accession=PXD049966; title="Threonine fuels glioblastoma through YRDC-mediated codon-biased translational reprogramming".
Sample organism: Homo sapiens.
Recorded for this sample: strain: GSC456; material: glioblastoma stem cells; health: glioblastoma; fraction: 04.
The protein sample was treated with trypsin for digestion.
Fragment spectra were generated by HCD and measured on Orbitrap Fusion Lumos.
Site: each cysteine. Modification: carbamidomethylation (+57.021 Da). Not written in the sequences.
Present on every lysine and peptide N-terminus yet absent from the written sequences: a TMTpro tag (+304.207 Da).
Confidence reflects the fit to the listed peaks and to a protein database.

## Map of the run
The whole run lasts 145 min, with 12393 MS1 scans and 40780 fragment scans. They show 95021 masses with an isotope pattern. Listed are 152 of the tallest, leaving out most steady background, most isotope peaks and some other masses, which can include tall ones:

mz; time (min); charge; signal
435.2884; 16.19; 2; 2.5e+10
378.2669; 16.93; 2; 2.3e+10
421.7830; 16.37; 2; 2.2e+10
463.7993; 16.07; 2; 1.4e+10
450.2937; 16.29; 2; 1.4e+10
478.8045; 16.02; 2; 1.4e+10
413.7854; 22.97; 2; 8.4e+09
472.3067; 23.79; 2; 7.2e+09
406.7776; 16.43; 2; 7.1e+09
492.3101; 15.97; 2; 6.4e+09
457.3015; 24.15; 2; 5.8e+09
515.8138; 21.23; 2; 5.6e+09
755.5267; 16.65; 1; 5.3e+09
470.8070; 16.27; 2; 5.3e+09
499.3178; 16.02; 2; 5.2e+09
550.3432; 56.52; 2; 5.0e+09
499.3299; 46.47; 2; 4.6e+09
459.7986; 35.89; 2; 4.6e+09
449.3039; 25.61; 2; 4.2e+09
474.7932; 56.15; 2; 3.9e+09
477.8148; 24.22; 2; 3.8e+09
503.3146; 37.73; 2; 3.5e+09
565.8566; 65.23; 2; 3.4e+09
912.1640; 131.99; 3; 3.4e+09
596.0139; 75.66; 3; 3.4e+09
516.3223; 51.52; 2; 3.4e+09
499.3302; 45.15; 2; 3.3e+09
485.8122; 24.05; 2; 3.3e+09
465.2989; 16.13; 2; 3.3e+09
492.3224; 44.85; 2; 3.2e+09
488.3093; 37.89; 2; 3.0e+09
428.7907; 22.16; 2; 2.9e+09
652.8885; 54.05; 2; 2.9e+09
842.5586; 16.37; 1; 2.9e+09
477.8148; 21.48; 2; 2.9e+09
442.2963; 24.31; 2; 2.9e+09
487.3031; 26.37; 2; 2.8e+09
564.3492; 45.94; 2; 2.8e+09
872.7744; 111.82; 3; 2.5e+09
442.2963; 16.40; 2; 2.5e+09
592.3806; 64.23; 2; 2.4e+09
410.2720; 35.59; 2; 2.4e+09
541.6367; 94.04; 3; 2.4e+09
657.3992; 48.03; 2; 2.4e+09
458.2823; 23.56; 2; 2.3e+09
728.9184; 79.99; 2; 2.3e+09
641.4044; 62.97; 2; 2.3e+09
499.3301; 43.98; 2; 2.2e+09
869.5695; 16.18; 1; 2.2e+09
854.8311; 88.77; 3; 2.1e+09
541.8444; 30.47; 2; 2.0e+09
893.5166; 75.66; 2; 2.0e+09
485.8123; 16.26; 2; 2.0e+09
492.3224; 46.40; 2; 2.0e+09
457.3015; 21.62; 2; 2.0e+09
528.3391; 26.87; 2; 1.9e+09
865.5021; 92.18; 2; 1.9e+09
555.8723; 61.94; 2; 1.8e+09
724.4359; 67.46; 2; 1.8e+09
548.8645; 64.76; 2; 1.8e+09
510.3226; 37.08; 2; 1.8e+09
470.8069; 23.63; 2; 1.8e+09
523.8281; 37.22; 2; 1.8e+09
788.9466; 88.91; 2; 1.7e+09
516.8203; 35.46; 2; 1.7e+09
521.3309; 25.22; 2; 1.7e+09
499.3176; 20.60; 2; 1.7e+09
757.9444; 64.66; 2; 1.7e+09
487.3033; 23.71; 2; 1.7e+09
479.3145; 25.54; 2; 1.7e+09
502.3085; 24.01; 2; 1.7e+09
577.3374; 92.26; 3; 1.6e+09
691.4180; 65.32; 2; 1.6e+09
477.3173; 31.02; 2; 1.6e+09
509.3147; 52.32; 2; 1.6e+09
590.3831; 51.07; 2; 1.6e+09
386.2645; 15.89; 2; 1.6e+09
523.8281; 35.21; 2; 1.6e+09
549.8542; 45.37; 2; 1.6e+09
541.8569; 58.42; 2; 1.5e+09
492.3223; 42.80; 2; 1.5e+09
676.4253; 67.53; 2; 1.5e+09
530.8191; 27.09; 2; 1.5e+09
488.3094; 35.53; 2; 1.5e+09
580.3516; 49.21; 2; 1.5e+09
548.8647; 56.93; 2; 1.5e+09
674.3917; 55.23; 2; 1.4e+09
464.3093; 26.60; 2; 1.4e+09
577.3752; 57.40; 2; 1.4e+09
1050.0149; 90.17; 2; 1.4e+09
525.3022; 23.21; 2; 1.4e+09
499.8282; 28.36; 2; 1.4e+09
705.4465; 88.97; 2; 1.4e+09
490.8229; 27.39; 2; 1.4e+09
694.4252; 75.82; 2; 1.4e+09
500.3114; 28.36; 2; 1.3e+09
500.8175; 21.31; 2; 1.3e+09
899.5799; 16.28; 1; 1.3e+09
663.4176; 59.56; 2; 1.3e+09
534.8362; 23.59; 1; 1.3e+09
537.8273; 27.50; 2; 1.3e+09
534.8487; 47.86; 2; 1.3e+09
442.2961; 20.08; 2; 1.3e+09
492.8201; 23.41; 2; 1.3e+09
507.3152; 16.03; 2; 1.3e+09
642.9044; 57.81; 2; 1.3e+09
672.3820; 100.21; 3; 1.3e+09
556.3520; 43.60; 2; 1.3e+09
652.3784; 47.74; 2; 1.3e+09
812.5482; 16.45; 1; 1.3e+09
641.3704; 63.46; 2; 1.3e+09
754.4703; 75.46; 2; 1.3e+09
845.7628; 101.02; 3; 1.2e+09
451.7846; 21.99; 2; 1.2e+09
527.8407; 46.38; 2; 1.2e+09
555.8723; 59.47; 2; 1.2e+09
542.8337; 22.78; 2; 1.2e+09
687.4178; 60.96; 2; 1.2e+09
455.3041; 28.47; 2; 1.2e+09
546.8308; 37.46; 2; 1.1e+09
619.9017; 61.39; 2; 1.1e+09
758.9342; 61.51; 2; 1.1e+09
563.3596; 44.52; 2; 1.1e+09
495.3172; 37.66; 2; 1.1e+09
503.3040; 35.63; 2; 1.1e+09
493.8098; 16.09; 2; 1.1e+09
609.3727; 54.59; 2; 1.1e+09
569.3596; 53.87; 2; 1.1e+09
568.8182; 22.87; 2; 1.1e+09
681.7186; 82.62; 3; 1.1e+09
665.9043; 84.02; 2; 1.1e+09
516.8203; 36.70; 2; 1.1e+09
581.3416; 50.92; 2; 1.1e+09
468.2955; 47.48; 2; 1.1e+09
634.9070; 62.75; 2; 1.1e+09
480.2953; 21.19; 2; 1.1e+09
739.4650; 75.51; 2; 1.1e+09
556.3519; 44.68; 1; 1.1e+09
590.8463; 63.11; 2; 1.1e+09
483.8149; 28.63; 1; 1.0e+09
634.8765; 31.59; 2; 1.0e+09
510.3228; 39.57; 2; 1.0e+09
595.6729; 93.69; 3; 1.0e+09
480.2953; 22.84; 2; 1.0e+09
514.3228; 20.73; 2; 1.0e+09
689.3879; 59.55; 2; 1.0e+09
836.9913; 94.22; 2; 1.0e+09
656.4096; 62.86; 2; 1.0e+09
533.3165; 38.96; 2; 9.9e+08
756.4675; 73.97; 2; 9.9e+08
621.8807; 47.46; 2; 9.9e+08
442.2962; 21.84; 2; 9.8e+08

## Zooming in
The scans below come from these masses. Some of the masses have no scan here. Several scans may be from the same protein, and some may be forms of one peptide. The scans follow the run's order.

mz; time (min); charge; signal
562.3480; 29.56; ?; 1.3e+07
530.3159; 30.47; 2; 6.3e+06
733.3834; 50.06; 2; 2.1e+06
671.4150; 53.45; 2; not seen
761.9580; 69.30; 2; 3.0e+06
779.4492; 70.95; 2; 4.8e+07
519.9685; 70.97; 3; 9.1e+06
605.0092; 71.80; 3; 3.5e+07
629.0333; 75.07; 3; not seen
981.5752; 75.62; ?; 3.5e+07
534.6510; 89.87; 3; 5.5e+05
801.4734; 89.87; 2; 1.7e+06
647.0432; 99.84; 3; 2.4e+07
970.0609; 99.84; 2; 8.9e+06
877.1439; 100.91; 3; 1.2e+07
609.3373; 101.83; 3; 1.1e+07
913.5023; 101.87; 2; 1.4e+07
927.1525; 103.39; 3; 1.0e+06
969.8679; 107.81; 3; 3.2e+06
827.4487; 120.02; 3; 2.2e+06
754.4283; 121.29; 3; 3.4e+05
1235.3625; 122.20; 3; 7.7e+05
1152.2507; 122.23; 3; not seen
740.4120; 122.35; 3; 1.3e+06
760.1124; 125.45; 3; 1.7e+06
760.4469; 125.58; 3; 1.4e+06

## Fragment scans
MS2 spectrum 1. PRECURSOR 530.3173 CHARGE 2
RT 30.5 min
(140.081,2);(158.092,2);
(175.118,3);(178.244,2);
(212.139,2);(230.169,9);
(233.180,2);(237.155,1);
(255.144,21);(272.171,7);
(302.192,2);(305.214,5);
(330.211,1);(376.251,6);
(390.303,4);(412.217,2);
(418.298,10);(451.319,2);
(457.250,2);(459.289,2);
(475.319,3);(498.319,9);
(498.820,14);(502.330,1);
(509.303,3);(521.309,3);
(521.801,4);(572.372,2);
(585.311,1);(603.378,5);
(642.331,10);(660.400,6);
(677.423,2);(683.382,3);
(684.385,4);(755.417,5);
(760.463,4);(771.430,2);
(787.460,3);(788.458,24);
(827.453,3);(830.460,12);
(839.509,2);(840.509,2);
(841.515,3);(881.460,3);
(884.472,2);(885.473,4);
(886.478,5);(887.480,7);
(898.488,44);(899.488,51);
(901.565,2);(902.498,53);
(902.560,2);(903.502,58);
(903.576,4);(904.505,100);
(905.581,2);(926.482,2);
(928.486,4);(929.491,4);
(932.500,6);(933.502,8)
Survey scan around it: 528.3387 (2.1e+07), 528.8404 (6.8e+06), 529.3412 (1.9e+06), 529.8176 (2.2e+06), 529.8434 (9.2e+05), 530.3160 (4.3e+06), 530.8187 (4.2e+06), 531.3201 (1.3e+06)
Fragment ions: 175.118 is y(1) +R | 272.171 is y(2) +P | 457.250 is y(4) +GQ | 585.311 is y(5) +Q | 642.331 is y(6) +G | 418.298 is b(1) +L | 475.319 is b(2) +G | 603.378 is b(3) +Q | 660.400 is b(4) +G | 788.458 is b(5) +Q | 158.092 is y(1)-NH3 | 255.144 is y(2)-NH3 | 771.430 is b(5)-NH3 | 390.303 is a(1) | 760.463 is a(5) | 521.309 is precursor-H2O^2+ | 521.801 is precursor-NH3^2+ | 305.214 is cleaved tag
Best match: LGQGQPR
Reliability: very high, 99%

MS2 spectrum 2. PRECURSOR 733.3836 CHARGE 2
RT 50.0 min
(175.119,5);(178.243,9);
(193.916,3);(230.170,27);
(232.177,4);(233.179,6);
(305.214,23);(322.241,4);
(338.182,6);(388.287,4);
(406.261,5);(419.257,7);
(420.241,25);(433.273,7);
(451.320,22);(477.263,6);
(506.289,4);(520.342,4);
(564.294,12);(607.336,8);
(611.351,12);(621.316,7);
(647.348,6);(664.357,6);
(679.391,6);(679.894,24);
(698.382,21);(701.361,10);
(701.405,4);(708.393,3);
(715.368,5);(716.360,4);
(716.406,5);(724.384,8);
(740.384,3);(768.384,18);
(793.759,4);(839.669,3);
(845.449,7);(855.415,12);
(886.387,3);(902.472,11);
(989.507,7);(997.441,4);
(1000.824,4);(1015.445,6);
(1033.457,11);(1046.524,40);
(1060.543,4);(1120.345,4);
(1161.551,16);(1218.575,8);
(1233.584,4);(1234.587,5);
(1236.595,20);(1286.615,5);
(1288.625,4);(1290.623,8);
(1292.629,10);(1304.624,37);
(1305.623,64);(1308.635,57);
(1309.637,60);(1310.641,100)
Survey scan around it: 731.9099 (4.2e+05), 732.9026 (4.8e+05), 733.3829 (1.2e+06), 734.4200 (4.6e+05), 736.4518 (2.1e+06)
Fragment ions: 451.320 is y(1) +K | 611.351 is y(2) +C | 698.382 is y(3) +S | 845.449 is y(4) +F | 902.472 is y(5) +G | 989.507 is y(6) +S | 1046.524 is y(7) +G | 420.241 is b(1) +D | 477.263 is b(2) +G | 564.294 is b(3) +S | 621.316 is b(4) +G | 768.384 is b(5) +F | 855.415 is b(6) +S | 1015.445 is b(7) +C | 997.441 is b(7)-H2O | 740.384 is a(5) | 724.384 is precursor-H2O^2+ | 305.214 is cleaved tag
Best match: DGSGFSCK
Reliability: very high, 99%

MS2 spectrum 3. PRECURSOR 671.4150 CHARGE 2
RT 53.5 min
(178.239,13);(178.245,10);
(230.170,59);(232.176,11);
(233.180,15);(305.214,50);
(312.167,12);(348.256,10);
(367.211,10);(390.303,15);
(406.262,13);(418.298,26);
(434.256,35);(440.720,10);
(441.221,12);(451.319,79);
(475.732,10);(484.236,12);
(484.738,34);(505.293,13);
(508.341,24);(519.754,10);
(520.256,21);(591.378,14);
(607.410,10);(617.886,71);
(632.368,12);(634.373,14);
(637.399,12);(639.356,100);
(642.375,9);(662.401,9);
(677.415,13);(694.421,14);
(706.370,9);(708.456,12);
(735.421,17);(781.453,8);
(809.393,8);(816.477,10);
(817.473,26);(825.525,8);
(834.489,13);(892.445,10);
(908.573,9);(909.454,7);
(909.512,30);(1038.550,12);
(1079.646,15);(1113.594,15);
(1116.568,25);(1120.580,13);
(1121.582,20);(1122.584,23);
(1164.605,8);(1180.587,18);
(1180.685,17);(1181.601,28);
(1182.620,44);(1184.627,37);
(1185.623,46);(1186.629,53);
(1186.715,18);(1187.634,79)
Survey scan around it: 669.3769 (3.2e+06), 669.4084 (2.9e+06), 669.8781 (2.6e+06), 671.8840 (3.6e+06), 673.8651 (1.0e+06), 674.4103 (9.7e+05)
Fragment ions: 451.319 is y(1) +K | 508.341 is y(2) +G | 607.410 is y(3) +V | 708.456 is y(4) +T | 908.573 is y(6) +TV | 434.256 is b(1) +E | 634.373 is b(3) +TV | 735.421 is b(4) +T | 834.489 is b(5) +V | 816.477 is b(5)-H2O | 406.262 is a(1) | 305.214 is cleaved tag
Best match: ETVTVGK
Reliability: high, 95%

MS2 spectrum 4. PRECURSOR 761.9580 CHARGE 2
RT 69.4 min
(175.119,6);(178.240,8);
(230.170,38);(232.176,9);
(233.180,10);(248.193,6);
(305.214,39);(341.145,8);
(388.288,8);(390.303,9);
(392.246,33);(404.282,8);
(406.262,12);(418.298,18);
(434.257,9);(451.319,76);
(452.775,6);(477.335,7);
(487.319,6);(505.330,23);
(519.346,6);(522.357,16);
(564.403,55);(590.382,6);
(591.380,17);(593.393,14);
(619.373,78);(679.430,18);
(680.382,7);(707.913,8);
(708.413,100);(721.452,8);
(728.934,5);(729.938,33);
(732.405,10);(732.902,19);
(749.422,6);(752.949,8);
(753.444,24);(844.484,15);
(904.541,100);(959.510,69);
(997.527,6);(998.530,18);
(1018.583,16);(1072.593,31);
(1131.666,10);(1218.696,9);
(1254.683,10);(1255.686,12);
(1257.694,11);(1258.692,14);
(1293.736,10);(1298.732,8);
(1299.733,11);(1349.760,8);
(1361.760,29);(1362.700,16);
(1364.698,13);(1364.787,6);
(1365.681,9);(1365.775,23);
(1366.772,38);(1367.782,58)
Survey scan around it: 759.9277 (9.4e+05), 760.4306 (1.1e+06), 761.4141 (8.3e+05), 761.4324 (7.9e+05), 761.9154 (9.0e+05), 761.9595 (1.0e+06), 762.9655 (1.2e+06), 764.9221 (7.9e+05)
Fragment ions: 451.319 is y(1) +K | 564.403 is y(2) +I | 679.430 is y(3) +D | 904.541 is y(5) +PQ | 452.775 is y(5)^2+ | 1018.583 is y(6) +N | 1131.666 is y(7) +L | 392.246 is b(1) +S | 505.330 is b(2) +L | 619.373 is b(3) +N | 844.484 is b(5) +PQ | 959.510 is b(6) +D | 1072.593 is b(7) +I | 487.319 is b(2)-H2O | 477.335 is a(2) | 591.380 is a(3) | 752.949 is precursor-H2O^2+ | 753.444 is precursor-NH3^2+ | 341.145 is PQD internal | 305.214 is cleaved tag
Best match: SLNPQDIK
Reliability: very high, 99%

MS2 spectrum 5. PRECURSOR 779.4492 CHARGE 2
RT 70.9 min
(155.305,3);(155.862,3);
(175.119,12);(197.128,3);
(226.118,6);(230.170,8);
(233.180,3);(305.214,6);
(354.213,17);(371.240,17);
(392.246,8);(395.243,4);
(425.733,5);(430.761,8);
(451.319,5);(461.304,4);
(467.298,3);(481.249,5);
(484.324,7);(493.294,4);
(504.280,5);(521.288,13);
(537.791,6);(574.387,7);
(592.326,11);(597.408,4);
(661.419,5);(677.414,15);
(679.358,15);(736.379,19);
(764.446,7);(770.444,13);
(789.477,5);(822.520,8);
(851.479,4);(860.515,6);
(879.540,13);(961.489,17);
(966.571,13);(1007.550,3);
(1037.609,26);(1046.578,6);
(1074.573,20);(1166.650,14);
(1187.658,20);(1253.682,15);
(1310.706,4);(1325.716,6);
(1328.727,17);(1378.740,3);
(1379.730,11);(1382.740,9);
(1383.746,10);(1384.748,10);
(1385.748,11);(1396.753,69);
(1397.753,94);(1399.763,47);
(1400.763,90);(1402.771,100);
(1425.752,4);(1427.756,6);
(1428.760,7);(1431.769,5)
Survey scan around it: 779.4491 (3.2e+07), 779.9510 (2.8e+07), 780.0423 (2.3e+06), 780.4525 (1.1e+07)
Fragment ions: 175.119 is y(1) +R | 371.240 is y(3) +PV | 484.324 is y(4) +L | 597.408 is y(5) +L | 822.520 is y(7) +PQ | 879.540 is y(8) +G | 966.571 is y(9) +S | 1037.609 is y(10) +A | 1166.650 is y(11) +E | 392.246 is b(1) +S | 521.288 is b(2) +E | 592.326 is b(3) +A | 679.358 is b(4) +S | 736.379 is b(5) +G | 961.489 is b(7) +PQ | 1074.573 is b(8) +L | 1187.658 is b(9) +L | 354.213 is y(3)-NH3 | 467.298 is y(4)-NH3 | 493.294 is a(2) | 1046.578 is a(8) | 770.444 is precursor-H2O^2+ | 305.214 is cleaved tag
Best match: SEASGPQLLPVR
Reliability: very high, 99%
Further peaks fit a co-eluting peptide: GVLSQAM(+15.99)VM(+15.99)CASSPEK, charge 3, m/z 779.07; its peaks: 451.319 is y(1) | 461.304 is b(2) | 574.387 is b(3) | 661.419 is b(4) | 677.414 is y(3) | 764.446 is y(4) | 789.477 is b(5) | 851.479 is y(5) | 860.515 is b(6) | 1007.550 is b(7)

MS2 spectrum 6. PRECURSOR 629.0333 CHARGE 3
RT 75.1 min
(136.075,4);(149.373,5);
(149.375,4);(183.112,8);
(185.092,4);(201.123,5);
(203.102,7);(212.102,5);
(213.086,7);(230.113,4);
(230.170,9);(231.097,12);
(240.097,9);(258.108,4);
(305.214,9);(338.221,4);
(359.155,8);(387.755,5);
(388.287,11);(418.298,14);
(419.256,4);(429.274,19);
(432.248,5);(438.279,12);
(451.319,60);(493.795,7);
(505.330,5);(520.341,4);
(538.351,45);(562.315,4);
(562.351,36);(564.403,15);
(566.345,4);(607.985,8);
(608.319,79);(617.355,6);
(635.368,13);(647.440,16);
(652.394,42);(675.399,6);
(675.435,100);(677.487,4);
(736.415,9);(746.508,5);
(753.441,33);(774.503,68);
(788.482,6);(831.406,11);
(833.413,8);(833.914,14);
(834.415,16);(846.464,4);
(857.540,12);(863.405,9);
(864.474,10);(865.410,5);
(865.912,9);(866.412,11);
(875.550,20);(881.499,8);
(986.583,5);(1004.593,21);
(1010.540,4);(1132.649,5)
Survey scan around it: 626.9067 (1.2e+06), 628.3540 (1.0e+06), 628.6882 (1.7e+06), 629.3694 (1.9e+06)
Fragment ions: 451.319 is y(1) +K | 538.351 is y(2) +S | 652.394 is y(3) +N | 753.441 is y(4) +T | 881.499 is y(5) +Q | 1010.540 is y(6) +E | 418.298 is b(1) +L | 505.330 is b(2) +S | 562.351 is b(3) +G | 675.435 is b(4) +I | 774.503 is b(5) +V | 875.550 is b(6) +T | 1004.593 is b(7) +E | 1132.649 is b(8) +Q | 520.341 is y(2)-H2O | 635.368 is y(3)-NH3 | 736.415 is y(4)-NH3 | 864.474 is y(5)-NH3 | 432.248 is y(5)-H2O^2+ | 857.540 is b(6)-H2O | 986.583 is b(7)-H2O | 647.440 is a(4) | 746.508 is a(5) | 183.112 is VT-H2O internal | 201.123 is VT internal | 203.102 is TE-CO internal | 212.102 is QT-H2O internal | 213.086 is TE-H2O internal | 230.113 is QT internal | 231.097 is TE internal | 240.097 is EQ-H2O internal | 258.108 is EQ internal | 359.155 is TEQ internal | 305.214 is cleaved tag
Best match: LSGIVTEQTNSK
Reliability: very high, 99%

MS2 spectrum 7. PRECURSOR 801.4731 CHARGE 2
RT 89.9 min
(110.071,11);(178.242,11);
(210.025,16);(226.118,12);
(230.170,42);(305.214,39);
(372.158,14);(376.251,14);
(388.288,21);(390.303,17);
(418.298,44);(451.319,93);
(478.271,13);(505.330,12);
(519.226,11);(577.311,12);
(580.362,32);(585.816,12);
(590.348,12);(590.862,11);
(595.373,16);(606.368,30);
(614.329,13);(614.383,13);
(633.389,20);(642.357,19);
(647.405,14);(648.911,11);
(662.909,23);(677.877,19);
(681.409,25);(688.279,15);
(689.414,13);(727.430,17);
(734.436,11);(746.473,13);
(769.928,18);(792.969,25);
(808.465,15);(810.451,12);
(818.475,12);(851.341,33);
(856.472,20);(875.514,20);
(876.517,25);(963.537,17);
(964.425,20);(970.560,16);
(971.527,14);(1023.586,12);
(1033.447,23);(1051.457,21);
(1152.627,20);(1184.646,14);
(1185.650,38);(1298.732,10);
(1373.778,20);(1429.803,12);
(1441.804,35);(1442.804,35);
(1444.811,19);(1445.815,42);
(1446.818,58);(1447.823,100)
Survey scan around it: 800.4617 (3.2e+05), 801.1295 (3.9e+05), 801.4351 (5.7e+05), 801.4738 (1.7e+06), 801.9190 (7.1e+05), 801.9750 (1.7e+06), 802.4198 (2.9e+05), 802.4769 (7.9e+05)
Fragment ions: 451.319 is y(1) +K | 580.362 is y(2) +E | 727.430 is y(3) +F | 856.472 is y(4) +E | 1184.646 is y(7) +SQL | 418.298 is b(1) +L | 505.330 is b(2) +S | 633.389 is b(3) +Q | 746.473 is b(4) +L | 875.514 is b(5) +E | 390.303 is a(1) | 305.214 is cleaved tag
Best match: LSQLEFEK
Reliability: very high, 99%

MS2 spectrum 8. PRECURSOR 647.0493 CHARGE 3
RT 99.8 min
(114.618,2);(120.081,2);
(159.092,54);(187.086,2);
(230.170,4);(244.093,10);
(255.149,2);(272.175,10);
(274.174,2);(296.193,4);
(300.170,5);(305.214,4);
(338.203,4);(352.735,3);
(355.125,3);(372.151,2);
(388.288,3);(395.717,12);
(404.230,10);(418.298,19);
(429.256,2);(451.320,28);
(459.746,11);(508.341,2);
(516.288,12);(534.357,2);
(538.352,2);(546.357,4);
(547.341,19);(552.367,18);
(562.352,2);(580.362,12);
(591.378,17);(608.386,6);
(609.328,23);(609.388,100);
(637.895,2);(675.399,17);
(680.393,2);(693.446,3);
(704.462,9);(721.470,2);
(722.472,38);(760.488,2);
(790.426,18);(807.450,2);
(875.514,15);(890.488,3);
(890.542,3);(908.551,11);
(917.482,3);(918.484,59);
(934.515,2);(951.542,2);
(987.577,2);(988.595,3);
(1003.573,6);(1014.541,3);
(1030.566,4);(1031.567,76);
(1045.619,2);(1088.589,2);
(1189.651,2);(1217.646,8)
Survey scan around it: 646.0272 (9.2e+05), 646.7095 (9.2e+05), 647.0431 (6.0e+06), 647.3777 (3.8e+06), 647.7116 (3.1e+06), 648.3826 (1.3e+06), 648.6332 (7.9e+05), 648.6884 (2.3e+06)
Fragment ions: 451.320 is y(1) +K | 580.362 is y(2) +E | 693.446 is y(3) +L | 951.542 is y(6) +GSN | 418.298 is b(1) +L | 546.357 is b(2) +Q | 760.488 is b(4) +TL | 875.514 is b(5) +D | 988.595 is b(6) +I | 1045.619 is b(7) +G | 562.352 is y(2)-H2O | 934.515 is y(6)-NH3 | 305.214 is cleaved tag
Best match: LQTLDIGSNLEK
Reliability: high, 90%
Further peaks fit a co-eluting peptide: LEQDQLWIGTK, charge 3, m/z 647.04; its peaks: 547.341 is b(2) | 552.367 is y(2) | 609.388 is y(3) | 675.399 is b(3) | 722.472 is y(4) | 790.426 is b(4) | 908.551 is y(5) | 918.484 is b(5) | 1031.567 is b(6) | 1217.646 is b(7)

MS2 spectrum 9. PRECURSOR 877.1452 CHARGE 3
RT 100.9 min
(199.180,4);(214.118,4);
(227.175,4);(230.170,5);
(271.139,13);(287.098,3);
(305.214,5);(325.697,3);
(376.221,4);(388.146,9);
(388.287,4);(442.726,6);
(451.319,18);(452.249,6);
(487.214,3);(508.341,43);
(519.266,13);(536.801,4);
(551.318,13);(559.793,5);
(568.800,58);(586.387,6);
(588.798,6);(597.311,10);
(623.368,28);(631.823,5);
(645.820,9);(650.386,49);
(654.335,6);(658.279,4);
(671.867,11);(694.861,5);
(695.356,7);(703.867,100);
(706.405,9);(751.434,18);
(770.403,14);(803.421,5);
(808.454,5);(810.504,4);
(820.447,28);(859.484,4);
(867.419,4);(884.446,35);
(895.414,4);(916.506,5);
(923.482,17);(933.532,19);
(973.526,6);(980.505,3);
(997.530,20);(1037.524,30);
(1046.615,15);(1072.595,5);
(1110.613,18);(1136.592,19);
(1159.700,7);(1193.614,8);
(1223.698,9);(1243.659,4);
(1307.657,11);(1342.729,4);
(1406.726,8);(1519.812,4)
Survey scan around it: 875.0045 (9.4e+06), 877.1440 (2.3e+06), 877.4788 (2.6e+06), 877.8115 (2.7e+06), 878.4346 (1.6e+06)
Fragment ions: 451.319 is y(1) +K | 508.341 is y(2) +G | 623.368 is y(3) +D | 770.403 is y(4) +M(+15.99) | 884.446 is y(5) +N | 442.726 is y(5)^2+ | 997.530 is y(6) +L | 1110.613 is y(7) +L | 1223.698 is y(8) +I | 452.249 is b(1) +M(+15.99) | 551.318 is b(2) +V | 650.386 is b(3) +V | 751.434 is b(4) +T | 808.454 is b(5) +G | 923.482 is b(6) +D | 1037.524 is b(7) +N | 1136.592 is b(8) +V | 1193.614 is b(9) +G | 1307.657 is b(10) +N | 1406.726 is b(11) +V | 1519.812 is b(12) +I | 706.405 is y(4)-CH4SO | 820.447 is y(5)-CH4SO | 867.419 is y(5)-NH3 | 933.532 is y(6)-CH4SO | 980.505 is y(6)-NH3 | 1046.615 is y(7)-CH4SO | 1159.700 is y(8)-CH4SO | 586.387 is b(3)-CH4SO | 859.484 is b(6)-CH4SO | 973.526 is b(7)-CH4SO | 1072.595 is b(8)-CH4SO | 1243.659 is b(10)-CH4SO | 1342.729 is b(11)-CH4SO | 199.180 is IL-CO internal | 214.118 is NV internal | 227.175 is IL internal | 271.139 is NVG internal | 287.098 is GDN internal | 388.146 is TGDN internal | 305.214 is cleaved tag
Best match: M(+15.99)VVTGDNVGNVILLNM(+15.99)DGK
Reliability: very high, 99%

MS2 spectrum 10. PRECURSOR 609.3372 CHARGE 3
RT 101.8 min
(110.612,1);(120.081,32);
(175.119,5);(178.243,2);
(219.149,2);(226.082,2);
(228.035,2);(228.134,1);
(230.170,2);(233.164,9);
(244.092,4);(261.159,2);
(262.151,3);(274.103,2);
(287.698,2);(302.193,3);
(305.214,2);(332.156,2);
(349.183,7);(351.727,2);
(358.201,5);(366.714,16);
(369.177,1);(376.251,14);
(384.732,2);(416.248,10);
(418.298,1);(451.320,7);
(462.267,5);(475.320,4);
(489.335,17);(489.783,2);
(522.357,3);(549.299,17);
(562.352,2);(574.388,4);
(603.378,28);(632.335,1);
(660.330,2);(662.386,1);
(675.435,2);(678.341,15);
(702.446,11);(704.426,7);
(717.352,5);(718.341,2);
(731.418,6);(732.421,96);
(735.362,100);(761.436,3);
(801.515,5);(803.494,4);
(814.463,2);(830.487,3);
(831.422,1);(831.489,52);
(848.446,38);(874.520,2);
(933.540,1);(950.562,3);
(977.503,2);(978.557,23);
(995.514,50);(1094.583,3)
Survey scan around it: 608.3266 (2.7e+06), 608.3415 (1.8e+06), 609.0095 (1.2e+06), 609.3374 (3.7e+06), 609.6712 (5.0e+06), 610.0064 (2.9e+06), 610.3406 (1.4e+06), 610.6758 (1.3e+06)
Fragment ions: 175.119 is y(1) +R | 262.151 is y(2) +S | 349.183 is y(3) +S | 462.267 is y(4) +L | 549.299 is y(5) +S | 678.341 is y(6) +E | 735.362 is y(7) +G | 848.446 is y(8) +I | 995.514 is y(9) +F | 1094.583 is y(10) +V | 376.251 is b(1) +A | 489.335 is b(2) +L | 603.378 is b(3) +N | 732.421 is b(4) +E | 831.489 is b(5) +V | 978.557 is b(6) +F | 332.156 is y(3)-NH3 | 660.330 is y(6)-H2O | 717.352 is y(7)-H2O | 718.341 is y(7)-NH3 | 831.422 is y(8)-NH3 | 977.503 is y(9)-H2O | 814.463 is b(5)-NH3 | 704.426 is a(4) | 803.494 is a(5) | 950.562 is a(6) | 226.082 is NE-H2O internal | 228.134 is LN internal | 233.164 is FI-CO internal | 244.092 is NE internal | 261.159 is FI internal | 274.103 is GES internal | 120.081 is F immonium | 305.214 is cleaved tag
Best match: ALNEVFIGESLSSR
Reliability: very high, 99%

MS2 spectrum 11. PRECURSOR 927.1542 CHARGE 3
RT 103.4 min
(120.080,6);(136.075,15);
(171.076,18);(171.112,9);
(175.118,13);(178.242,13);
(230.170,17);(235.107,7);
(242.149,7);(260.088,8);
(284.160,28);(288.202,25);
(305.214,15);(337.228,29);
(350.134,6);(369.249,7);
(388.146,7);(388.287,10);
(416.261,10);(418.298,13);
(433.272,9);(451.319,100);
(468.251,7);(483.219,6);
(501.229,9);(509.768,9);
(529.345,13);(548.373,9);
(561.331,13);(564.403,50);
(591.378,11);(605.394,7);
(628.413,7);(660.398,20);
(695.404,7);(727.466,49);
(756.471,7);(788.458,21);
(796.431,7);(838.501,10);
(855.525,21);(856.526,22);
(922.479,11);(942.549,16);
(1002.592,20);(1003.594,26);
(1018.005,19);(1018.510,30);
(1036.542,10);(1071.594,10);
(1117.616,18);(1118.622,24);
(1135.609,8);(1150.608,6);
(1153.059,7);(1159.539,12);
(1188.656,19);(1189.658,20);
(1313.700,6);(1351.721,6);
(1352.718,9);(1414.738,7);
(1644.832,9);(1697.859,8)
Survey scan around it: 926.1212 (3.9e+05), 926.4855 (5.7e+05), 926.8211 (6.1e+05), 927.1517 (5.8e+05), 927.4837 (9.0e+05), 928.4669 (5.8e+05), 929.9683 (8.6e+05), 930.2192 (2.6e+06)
Fragment ions: 175.118 is y(1) +R | 288.202 is y(2) +L | 416.261 is y(3) +Q | 529.345 is y(4) +L | 628.413 is y(5) +V | 756.471 is y(6) +Q | 942.549 is y(7) +W | 1071.594 is y(8) +E | 1313.700 is y(10) +NQ | 1414.738 is y(11) +T | 1644.832 is y(13) +TE | 433.272 is b(1) +Q | 561.331 is b(2) +Q | 660.398 is b(3) +V | 788.458 is b(4) +Q | 1036.542 is b(6) +M(+15.99)T | 1135.609 is b(7) +V | 305.214 is cleaved tag
Best match: QQVQM(+15.99)TVTETNQEWQVLQLR
Reliability: very high, 99%

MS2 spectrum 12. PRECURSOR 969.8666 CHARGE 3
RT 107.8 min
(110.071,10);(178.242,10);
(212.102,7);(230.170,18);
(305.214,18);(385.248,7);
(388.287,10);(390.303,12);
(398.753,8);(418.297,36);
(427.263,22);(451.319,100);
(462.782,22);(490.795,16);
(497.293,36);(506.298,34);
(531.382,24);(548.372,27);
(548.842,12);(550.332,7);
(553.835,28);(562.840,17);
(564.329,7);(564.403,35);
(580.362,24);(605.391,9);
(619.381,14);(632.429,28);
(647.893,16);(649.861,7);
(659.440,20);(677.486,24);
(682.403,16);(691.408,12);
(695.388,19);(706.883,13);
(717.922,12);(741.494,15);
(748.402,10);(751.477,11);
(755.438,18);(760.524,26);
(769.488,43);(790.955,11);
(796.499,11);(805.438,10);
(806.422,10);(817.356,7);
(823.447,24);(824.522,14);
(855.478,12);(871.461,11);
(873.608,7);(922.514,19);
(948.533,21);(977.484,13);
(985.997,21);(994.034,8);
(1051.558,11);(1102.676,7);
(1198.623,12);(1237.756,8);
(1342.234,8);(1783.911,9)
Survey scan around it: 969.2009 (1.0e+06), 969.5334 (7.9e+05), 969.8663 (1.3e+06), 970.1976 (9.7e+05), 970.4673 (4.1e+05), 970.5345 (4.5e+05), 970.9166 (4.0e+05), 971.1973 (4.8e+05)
Fragment ions: 451.319 is y(1) +K | 580.362 is y(2) +E | 695.388 is y(3) +D | 823.447 is y(4) +Q | 922.514 is y(5) +V | 1051.558 is y(6) +E | 1198.623 is y(7) +F | 1783.911 is y(14) | 418.297 is b(1) +L | 531.382 is b(2) +L | 659.440 is b(3) +Q | 796.499 is b(4) +H | 398.753 is b(4)^2+ | 427.263 is b(5)^2+ +G | 462.782 is b(6)^2+ +A | 506.298 is b(7)^2+ +S | 562.840 is b(8)^2+ +L | 1237.756 is b(9) +L | 619.381 is b(9)^2+ | 647.893 is b(10)^2+ +G | 691.408 is b(11)^2+ +S | 755.438 is b(13)^2+ +AG | 790.955 is b(14)^2+ +A | 855.478 is b(15)^2+ +E | 805.438 is y(4)-H2O | 806.422 is y(4)-NH3 | 497.293 is b(7)-H2O^2+ | 553.835 is b(8)-H2O^2+ | 682.403 is b(11)-H2O^2+ | 717.922 is b(12)-H2O^2+ | 390.303 is a(1) | 110.071 is H immonium | 305.214 is cleaved tag
Best match: LLQHGASLLGSAGAEFEVQDEK
Reliability: high, 90%

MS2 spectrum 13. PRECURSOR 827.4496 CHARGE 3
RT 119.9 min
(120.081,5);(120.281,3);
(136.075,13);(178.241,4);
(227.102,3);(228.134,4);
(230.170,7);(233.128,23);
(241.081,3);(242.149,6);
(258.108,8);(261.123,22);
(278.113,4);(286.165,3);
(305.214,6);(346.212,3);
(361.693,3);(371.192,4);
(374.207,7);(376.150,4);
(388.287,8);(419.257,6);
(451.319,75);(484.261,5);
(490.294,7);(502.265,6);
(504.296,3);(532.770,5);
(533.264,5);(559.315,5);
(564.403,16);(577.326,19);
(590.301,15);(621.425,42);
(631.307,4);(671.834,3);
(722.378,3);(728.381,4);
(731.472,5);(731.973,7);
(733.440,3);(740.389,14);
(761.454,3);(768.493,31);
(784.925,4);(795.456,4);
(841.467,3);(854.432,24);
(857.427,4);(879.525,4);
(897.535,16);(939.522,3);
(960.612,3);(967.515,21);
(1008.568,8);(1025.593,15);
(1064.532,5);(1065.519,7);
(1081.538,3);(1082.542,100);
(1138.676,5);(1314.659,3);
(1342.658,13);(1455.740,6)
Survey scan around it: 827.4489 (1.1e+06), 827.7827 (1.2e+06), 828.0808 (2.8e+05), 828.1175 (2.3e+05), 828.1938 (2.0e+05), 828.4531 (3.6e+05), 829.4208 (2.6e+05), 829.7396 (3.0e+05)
Fragment ions: 451.319 is y(1) +K | 564.403 is y(2) +I | 621.425 is y(3) +G | 768.493 is y(4) +F | 897.535 is y(5) +E | 1025.593 is y(6) +Q | 1138.676 is y(7) +I | 419.257 is b(1) +N | 490.294 is b(2) +A | 577.326 is b(3) +S | 740.389 is b(4) +Y | 854.432 is b(5) +N | 967.515 is b(6) +L | 1082.542 is b(7) +D | 1342.658 is b(9) +PY | 1455.740 is b(10) +I | 879.525 is y(5)-H2O | 1008.568 is y(6)-NH3 | 504.296 is y(6)-H2O^2+ | 559.315 is b(3)-H2O | 722.378 is b(4)-H2O | 1064.532 is b(7)-H2O | 1065.519 is b(7)-NH3 | 939.522 is a(6) | 1314.659 is a(9) | 228.134 is NL internal | 233.128 is PY-CO internal | 242.149 is IQ internal | 258.108 is QE internal | 261.123 is PY internal | 278.113 is YN internal | 371.192 is IQE internal | 374.207 is PYI internal | 376.150 is DPY internal | 502.265 is PYIQ internal | 631.307 is PYIQE internal | 120.081 is F immonium | 136.075 is Y immonium | 305.214 is cleaved tag
Best match: NASYNLDPYIQEFGIK
Reliability: very high, 99%

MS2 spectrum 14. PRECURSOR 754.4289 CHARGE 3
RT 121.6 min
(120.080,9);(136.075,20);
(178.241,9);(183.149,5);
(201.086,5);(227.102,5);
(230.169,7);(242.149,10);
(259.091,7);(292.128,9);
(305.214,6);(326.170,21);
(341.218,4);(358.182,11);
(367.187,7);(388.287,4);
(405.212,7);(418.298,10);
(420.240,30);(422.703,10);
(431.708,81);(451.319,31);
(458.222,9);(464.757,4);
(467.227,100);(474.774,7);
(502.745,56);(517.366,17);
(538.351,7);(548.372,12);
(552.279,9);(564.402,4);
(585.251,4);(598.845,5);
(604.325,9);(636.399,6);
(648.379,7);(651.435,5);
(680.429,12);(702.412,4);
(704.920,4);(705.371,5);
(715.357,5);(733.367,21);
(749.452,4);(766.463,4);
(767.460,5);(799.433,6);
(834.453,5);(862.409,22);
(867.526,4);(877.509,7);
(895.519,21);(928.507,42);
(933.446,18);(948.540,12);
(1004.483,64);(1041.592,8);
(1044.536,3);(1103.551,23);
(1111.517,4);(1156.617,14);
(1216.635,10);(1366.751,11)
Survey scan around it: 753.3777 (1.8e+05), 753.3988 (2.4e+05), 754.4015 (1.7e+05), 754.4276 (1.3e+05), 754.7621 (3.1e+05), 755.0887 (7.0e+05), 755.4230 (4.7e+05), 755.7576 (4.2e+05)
Fragment ions: 702.412 is y(6) | 928.507 is y(8) +PE | 464.757 is y(8)^2+ | 1041.592 is y(9) +L | 1156.617 is y(10) +D | 1366.751 is y(12) +PL | 418.298 is b(1) +L | 517.366 is b(2) +V | 680.429 is b(3) +Y | 767.460 is b(4) +S | 895.519 is b(5) +Q | 749.452 is b(4)-H2O | 877.509 is b(5)-H2O | 867.526 is a(5) | 136.075 is Y immonium | 305.214 is cleaved tag
Best match: LVYSQPLDLPESVEVIR
Reliability: very high, 99%

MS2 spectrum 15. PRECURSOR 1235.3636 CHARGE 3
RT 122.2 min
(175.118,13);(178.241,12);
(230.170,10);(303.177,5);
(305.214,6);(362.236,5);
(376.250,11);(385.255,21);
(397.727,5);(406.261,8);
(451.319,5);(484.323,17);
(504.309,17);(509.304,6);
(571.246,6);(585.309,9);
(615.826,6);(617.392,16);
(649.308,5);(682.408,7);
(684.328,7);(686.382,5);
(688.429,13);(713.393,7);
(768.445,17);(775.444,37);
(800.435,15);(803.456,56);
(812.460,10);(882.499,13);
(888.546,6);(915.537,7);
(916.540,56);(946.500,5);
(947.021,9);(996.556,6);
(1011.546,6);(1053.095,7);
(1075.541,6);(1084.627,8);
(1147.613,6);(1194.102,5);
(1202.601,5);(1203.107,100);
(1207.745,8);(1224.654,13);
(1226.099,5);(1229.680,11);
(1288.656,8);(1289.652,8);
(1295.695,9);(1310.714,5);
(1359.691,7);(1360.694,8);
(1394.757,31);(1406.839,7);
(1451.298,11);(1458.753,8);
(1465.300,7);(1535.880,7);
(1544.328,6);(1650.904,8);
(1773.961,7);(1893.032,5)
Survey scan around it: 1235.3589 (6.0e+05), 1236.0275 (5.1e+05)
Fragment ions: 175.118 is y(1) +R | 303.177 is y(2) +Q | 775.444 is y(6) | 1207.745 is y(7) +K | 1406.839 is y(9) +AQ | 1535.880 is y(10) +E | 768.445 is y(10)^2+ | 1650.904 is y(11) +D | 882.499 is y(12)^2+ +L | 1893.032 is y(13) +E | 947.021 is y(13)^2+ | 996.556 is y(14)^2+ +V | 1053.095 is y(15)^2+ +L | 1310.714 is y(21)^2+ | 1394.757 is y(23)^2+ +PA | 1451.298 is y(24)^2+ +L | 1544.328 is y(26)^2+ +AD | 376.250 is b(1) +A | 504.309 is b(2) +Q | 617.392 is b(3) +I | 688.429 is b(4) +A | 803.456 is b(5) +D | 916.540 is b(6) +L | 1084.627 is b(8) +PA | 1465.300 is b(23)^2+ | 888.546 is a(6) | 1229.680 is precursor-NH3^3+ | 305.214 is cleaved tag
Best match: AQIADLPAGSSGNILVELDEAQKPYLVQR
Reliability: high, 90%

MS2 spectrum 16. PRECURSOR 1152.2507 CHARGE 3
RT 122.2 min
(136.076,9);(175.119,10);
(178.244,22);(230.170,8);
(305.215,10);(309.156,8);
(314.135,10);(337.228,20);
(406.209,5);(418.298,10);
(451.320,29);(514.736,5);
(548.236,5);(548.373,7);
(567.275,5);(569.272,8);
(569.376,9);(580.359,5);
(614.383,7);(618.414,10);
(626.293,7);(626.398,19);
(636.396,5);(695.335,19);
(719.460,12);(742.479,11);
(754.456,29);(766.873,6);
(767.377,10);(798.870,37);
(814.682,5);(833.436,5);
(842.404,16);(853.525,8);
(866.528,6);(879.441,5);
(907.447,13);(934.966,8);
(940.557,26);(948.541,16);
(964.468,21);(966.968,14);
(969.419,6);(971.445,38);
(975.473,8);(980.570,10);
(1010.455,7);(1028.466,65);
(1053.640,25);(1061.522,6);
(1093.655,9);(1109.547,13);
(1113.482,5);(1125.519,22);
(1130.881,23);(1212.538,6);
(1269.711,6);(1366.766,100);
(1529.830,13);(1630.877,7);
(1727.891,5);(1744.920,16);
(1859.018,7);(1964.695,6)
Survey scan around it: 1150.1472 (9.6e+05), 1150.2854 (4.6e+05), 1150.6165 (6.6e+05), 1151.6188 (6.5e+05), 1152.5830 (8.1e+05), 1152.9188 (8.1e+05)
Fragment ions: 175.119 is y(1) +R | 569.376 is y(5) | 626.398 is y(6) +G | 754.456 is y(8) +GA | 853.525 is y(9) +V | 940.557 is y(10) +S | 1053.640 is y(11) +L | 1269.711 is y(13) +TD | 1366.766 is y(14) +P | 1529.830 is y(15) +Y | 1630.877 is y(16) +T | 1744.920 is y(17) +N | 567.275 is b(2) +M(+15.99)D | 695.335 is b(3) +Q | 842.404 is b(4) +F | 971.445 is b(5) +E | 1028.466 is b(6) +G | 1125.519 is b(7) +P | 1727.891 is y(17)-NH3 | 907.447 is b(5)-CH4SO | 964.468 is b(6)-CH4SO | 1010.455 is b(6)-H2O | 1061.522 is b(7)-CH4SO | 309.156 is PPN internal | 314.135 is PTD internal | 406.209 is PPPN internal | 569.272 is PPPNY internal | 136.076 is Y immonium | 305.215 is cleaved tag
Best match: M(+15.99)DQFEGPPPNYINTYPTDLSVGAGPAILR isolated at M+1
Reliability: very high, 99%

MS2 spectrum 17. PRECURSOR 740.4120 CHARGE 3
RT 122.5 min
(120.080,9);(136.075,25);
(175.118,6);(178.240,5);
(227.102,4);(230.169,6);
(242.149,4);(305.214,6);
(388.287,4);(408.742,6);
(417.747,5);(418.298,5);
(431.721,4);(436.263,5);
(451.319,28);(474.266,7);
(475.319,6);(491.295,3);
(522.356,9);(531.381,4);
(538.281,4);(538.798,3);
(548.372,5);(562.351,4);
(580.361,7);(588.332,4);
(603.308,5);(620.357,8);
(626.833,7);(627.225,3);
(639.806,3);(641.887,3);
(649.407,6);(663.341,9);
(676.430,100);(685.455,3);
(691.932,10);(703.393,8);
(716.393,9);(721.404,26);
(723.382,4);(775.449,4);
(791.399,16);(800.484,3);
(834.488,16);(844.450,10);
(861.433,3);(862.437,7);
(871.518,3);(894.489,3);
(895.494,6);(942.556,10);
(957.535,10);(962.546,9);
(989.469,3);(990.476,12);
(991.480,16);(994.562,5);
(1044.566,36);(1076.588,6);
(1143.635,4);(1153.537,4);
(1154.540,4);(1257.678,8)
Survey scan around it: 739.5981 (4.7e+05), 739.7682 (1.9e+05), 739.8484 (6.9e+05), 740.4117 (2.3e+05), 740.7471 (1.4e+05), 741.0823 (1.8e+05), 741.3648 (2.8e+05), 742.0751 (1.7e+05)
Fragment ions: 175.118 is y(1) +R | 474.266 is y(4) +GLE | 603.308 is y(5) +E | 716.393 is y(6) +L | 844.450 is y(7) +Q | 957.535 is y(8) +L | 1044.566 is y(9) +S | 1143.635 is y(10) +V | 1257.678 is y(11) +N | 620.357 is b(3) +SLD | 721.404 is b(4) +T | 834.488 is b(5) +L | 962.546 is b(6) +Q | 1076.588 is b(7) +N | 703.393 is b(4)-H2O | 305.214 is cleaved tag
Best match: SLDTLQNVSLQLEGLER
Reliability: very high, 98%

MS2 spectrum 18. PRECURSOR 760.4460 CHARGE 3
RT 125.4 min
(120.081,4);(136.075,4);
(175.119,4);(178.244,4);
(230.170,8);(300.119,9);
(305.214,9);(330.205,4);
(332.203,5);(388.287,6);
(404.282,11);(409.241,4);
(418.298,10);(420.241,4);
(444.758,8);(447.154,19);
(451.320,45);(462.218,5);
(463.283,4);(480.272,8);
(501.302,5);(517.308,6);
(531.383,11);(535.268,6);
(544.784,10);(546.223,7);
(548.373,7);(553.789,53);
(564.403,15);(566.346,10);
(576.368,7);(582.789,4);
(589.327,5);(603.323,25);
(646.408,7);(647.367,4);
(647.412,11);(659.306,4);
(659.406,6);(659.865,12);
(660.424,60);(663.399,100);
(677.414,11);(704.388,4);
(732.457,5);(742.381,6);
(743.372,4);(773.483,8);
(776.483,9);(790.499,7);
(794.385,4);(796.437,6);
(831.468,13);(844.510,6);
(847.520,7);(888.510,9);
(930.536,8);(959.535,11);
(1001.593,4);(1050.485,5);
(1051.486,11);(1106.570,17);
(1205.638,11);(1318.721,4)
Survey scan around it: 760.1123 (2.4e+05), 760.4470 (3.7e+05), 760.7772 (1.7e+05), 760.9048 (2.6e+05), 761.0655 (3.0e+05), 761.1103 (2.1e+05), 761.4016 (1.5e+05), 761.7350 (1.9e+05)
Fragment ions: 451.320 is y(1) +K | 566.346 is y(2) +D | 663.399 is y(3) +P | 332.203 is y(3)^2+ | 776.483 is y(4) +I | 847.520 is y(5) +A | 418.298 is b(1) +L | 531.383 is b(2) +L | 660.424 is b(3) +E | 844.510 is b(5) +PS | 959.535 is b(6) +D | 1106.570 is b(7) +M(+15.99) | 1205.638 is b(8) +V | 1318.721 is b(9) +L | 300.119 is PSD internal | 447.154 is PSDM(+15.99) internal | 546.223 is PSDM(+15.99)V internal | 659.306 is PSDM(+15.99)VL internal | 305.214 is cleaved tag
Best match: LLEPSDM(+15.99)VLLAIPDK isolated at M+1
Reliability: very high, 99%

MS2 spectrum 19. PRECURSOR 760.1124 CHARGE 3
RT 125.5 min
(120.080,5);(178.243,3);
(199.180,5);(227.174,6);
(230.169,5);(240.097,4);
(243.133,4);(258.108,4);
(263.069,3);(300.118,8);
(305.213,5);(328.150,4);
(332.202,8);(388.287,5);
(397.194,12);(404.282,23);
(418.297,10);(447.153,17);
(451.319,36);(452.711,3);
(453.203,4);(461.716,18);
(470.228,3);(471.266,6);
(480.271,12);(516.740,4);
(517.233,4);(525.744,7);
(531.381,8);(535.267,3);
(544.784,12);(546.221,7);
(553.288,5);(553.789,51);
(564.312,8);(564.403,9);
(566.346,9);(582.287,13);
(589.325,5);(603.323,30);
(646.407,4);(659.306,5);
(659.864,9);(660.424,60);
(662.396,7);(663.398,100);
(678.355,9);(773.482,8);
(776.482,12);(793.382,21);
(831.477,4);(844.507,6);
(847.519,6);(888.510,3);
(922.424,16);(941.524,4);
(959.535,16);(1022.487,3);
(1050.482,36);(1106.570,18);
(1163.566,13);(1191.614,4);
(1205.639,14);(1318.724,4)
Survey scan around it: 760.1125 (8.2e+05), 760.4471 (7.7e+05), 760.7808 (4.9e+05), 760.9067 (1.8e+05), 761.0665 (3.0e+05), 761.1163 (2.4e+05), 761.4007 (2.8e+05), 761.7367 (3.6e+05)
Fragment ions: 451.319 is y(1) +K | 566.346 is y(2) +D | 663.398 is y(3) +P | 332.202 is y(3)^2+ | 776.482 is y(4) +I | 847.519 is y(5) +A | 418.297 is b(1) +L | 531.381 is b(2) +L | 660.424 is b(3) +E | 844.507 is b(5) +PS | 959.535 is b(6) +D | 1106.570 is b(7) +M(+15.99) | 1205.639 is b(8) +V | 1318.724 is b(9) +L | 941.524 is b(6)-H2O | 199.180 is LL-CO internal | 227.174 is LL internal | 243.133 is LE internal | 263.069 is DM(+15.99) internal | 300.118 is PSD internal | 447.153 is PSDM(+15.99) internal | 546.221 is PSDM(+15.99)V internal | 659.306 is PSDM(+15.99)VL internal | 305.213 is cleaved tag
Best match: LLEPSDM(+15.99)VLLAIPDK
Reliability: very high, 99%

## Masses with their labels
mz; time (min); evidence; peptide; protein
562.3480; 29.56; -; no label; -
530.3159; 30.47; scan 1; LGQGQPR; NADK2
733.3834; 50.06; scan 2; DGSGFSCK; DMXL2
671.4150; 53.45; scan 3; ETVTVGK; DMXL2
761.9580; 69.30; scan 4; SLNPQDIK; EHBP1
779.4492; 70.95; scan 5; SEASGPQLLPVR; NADK2
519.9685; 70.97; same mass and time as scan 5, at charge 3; SEASGPQLLPVR; NADK2
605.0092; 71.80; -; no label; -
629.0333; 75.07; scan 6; LSGIVTEQTNSK; DMXL2
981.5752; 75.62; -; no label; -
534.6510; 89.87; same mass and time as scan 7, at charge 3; LSQLEFEK; CCDC88C
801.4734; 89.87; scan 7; LSQLEFEK; CCDC88C
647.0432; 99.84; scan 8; LQTLDIGSNLEK; EHBP1
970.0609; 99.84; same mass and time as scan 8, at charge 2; LQTLDIGSNLEK; EHBP1
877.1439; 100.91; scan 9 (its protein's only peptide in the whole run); M(+15.99)VVTGDNVGNVILLNM(+15.99)DGK; DDB2 (rests on one peptide)
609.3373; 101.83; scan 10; ALNEVFIGESLSSR; NADK2
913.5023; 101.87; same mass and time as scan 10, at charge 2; ALNEVFIGESLSSR; NADK2
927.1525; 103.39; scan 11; QQVQM(+15.99)TVTETNQEWQVLQLR; BTAF1
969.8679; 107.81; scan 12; LLQHGASLLGSAGAEFEVQDEK; BTAF1
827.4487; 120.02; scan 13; NASYNLDPYIQEFGIK; AGO1
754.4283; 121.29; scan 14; LVYSQPLDLPESVEVIR; DMXL2
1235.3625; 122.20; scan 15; AQIADLPAGSSGNILVELDEAQKPYLVQR; BTAF1
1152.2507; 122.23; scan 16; M(+15.99)DQFEGPPPNYINTYPTDLSVGAGPAILR isolated at M+1; DMXL2
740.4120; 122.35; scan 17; SLDTLQNVSLQLEGLER; CCDC88C
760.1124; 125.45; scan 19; LLEPSDM(+15.99)VLLAIPDK; EHBP1
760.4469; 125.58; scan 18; LLEPSDM(+15.99)VLLAIPDK isolated at M+1; EHBP1

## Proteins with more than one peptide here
- Scans 1, 5 and 10: 3 peptides of NAD kinase 2, mitochondrial (NADK2, Q4G0N4). These scans cover residues 47-53 and 262-287 of its 442 residues.
- Scans 2, 3, 6, 14 and 16: 5 peptides of DmX-like protein 2 (DMXL2, Q8TDJ6). These scans cover residues 976-992, 1197-1208, 1408-1414, 1782-1789 and 2561-2589 of its 3036 residues.
- Scans 4, 8, 18 and 19: 3 peptides of EH domain-binding protein 1 (EHBP1, Q8NDI1). These scans cover residues 494-501, 519-533 and 723-734 of its 1231 residues.
- Scans 7 and 17: 2 peptides of Protein Daple (CCDC88C, Q9P219). These scans cover residues 606-613 and 681-697 of its 2028 residues.
- Scans 11, 12 and 15: 3 peptides of TATA-binding protein-associated factor 172 (BTAF1, O14981). These scans cover residues 111-132, 836-855 and 996-1024 of its 1849 residues.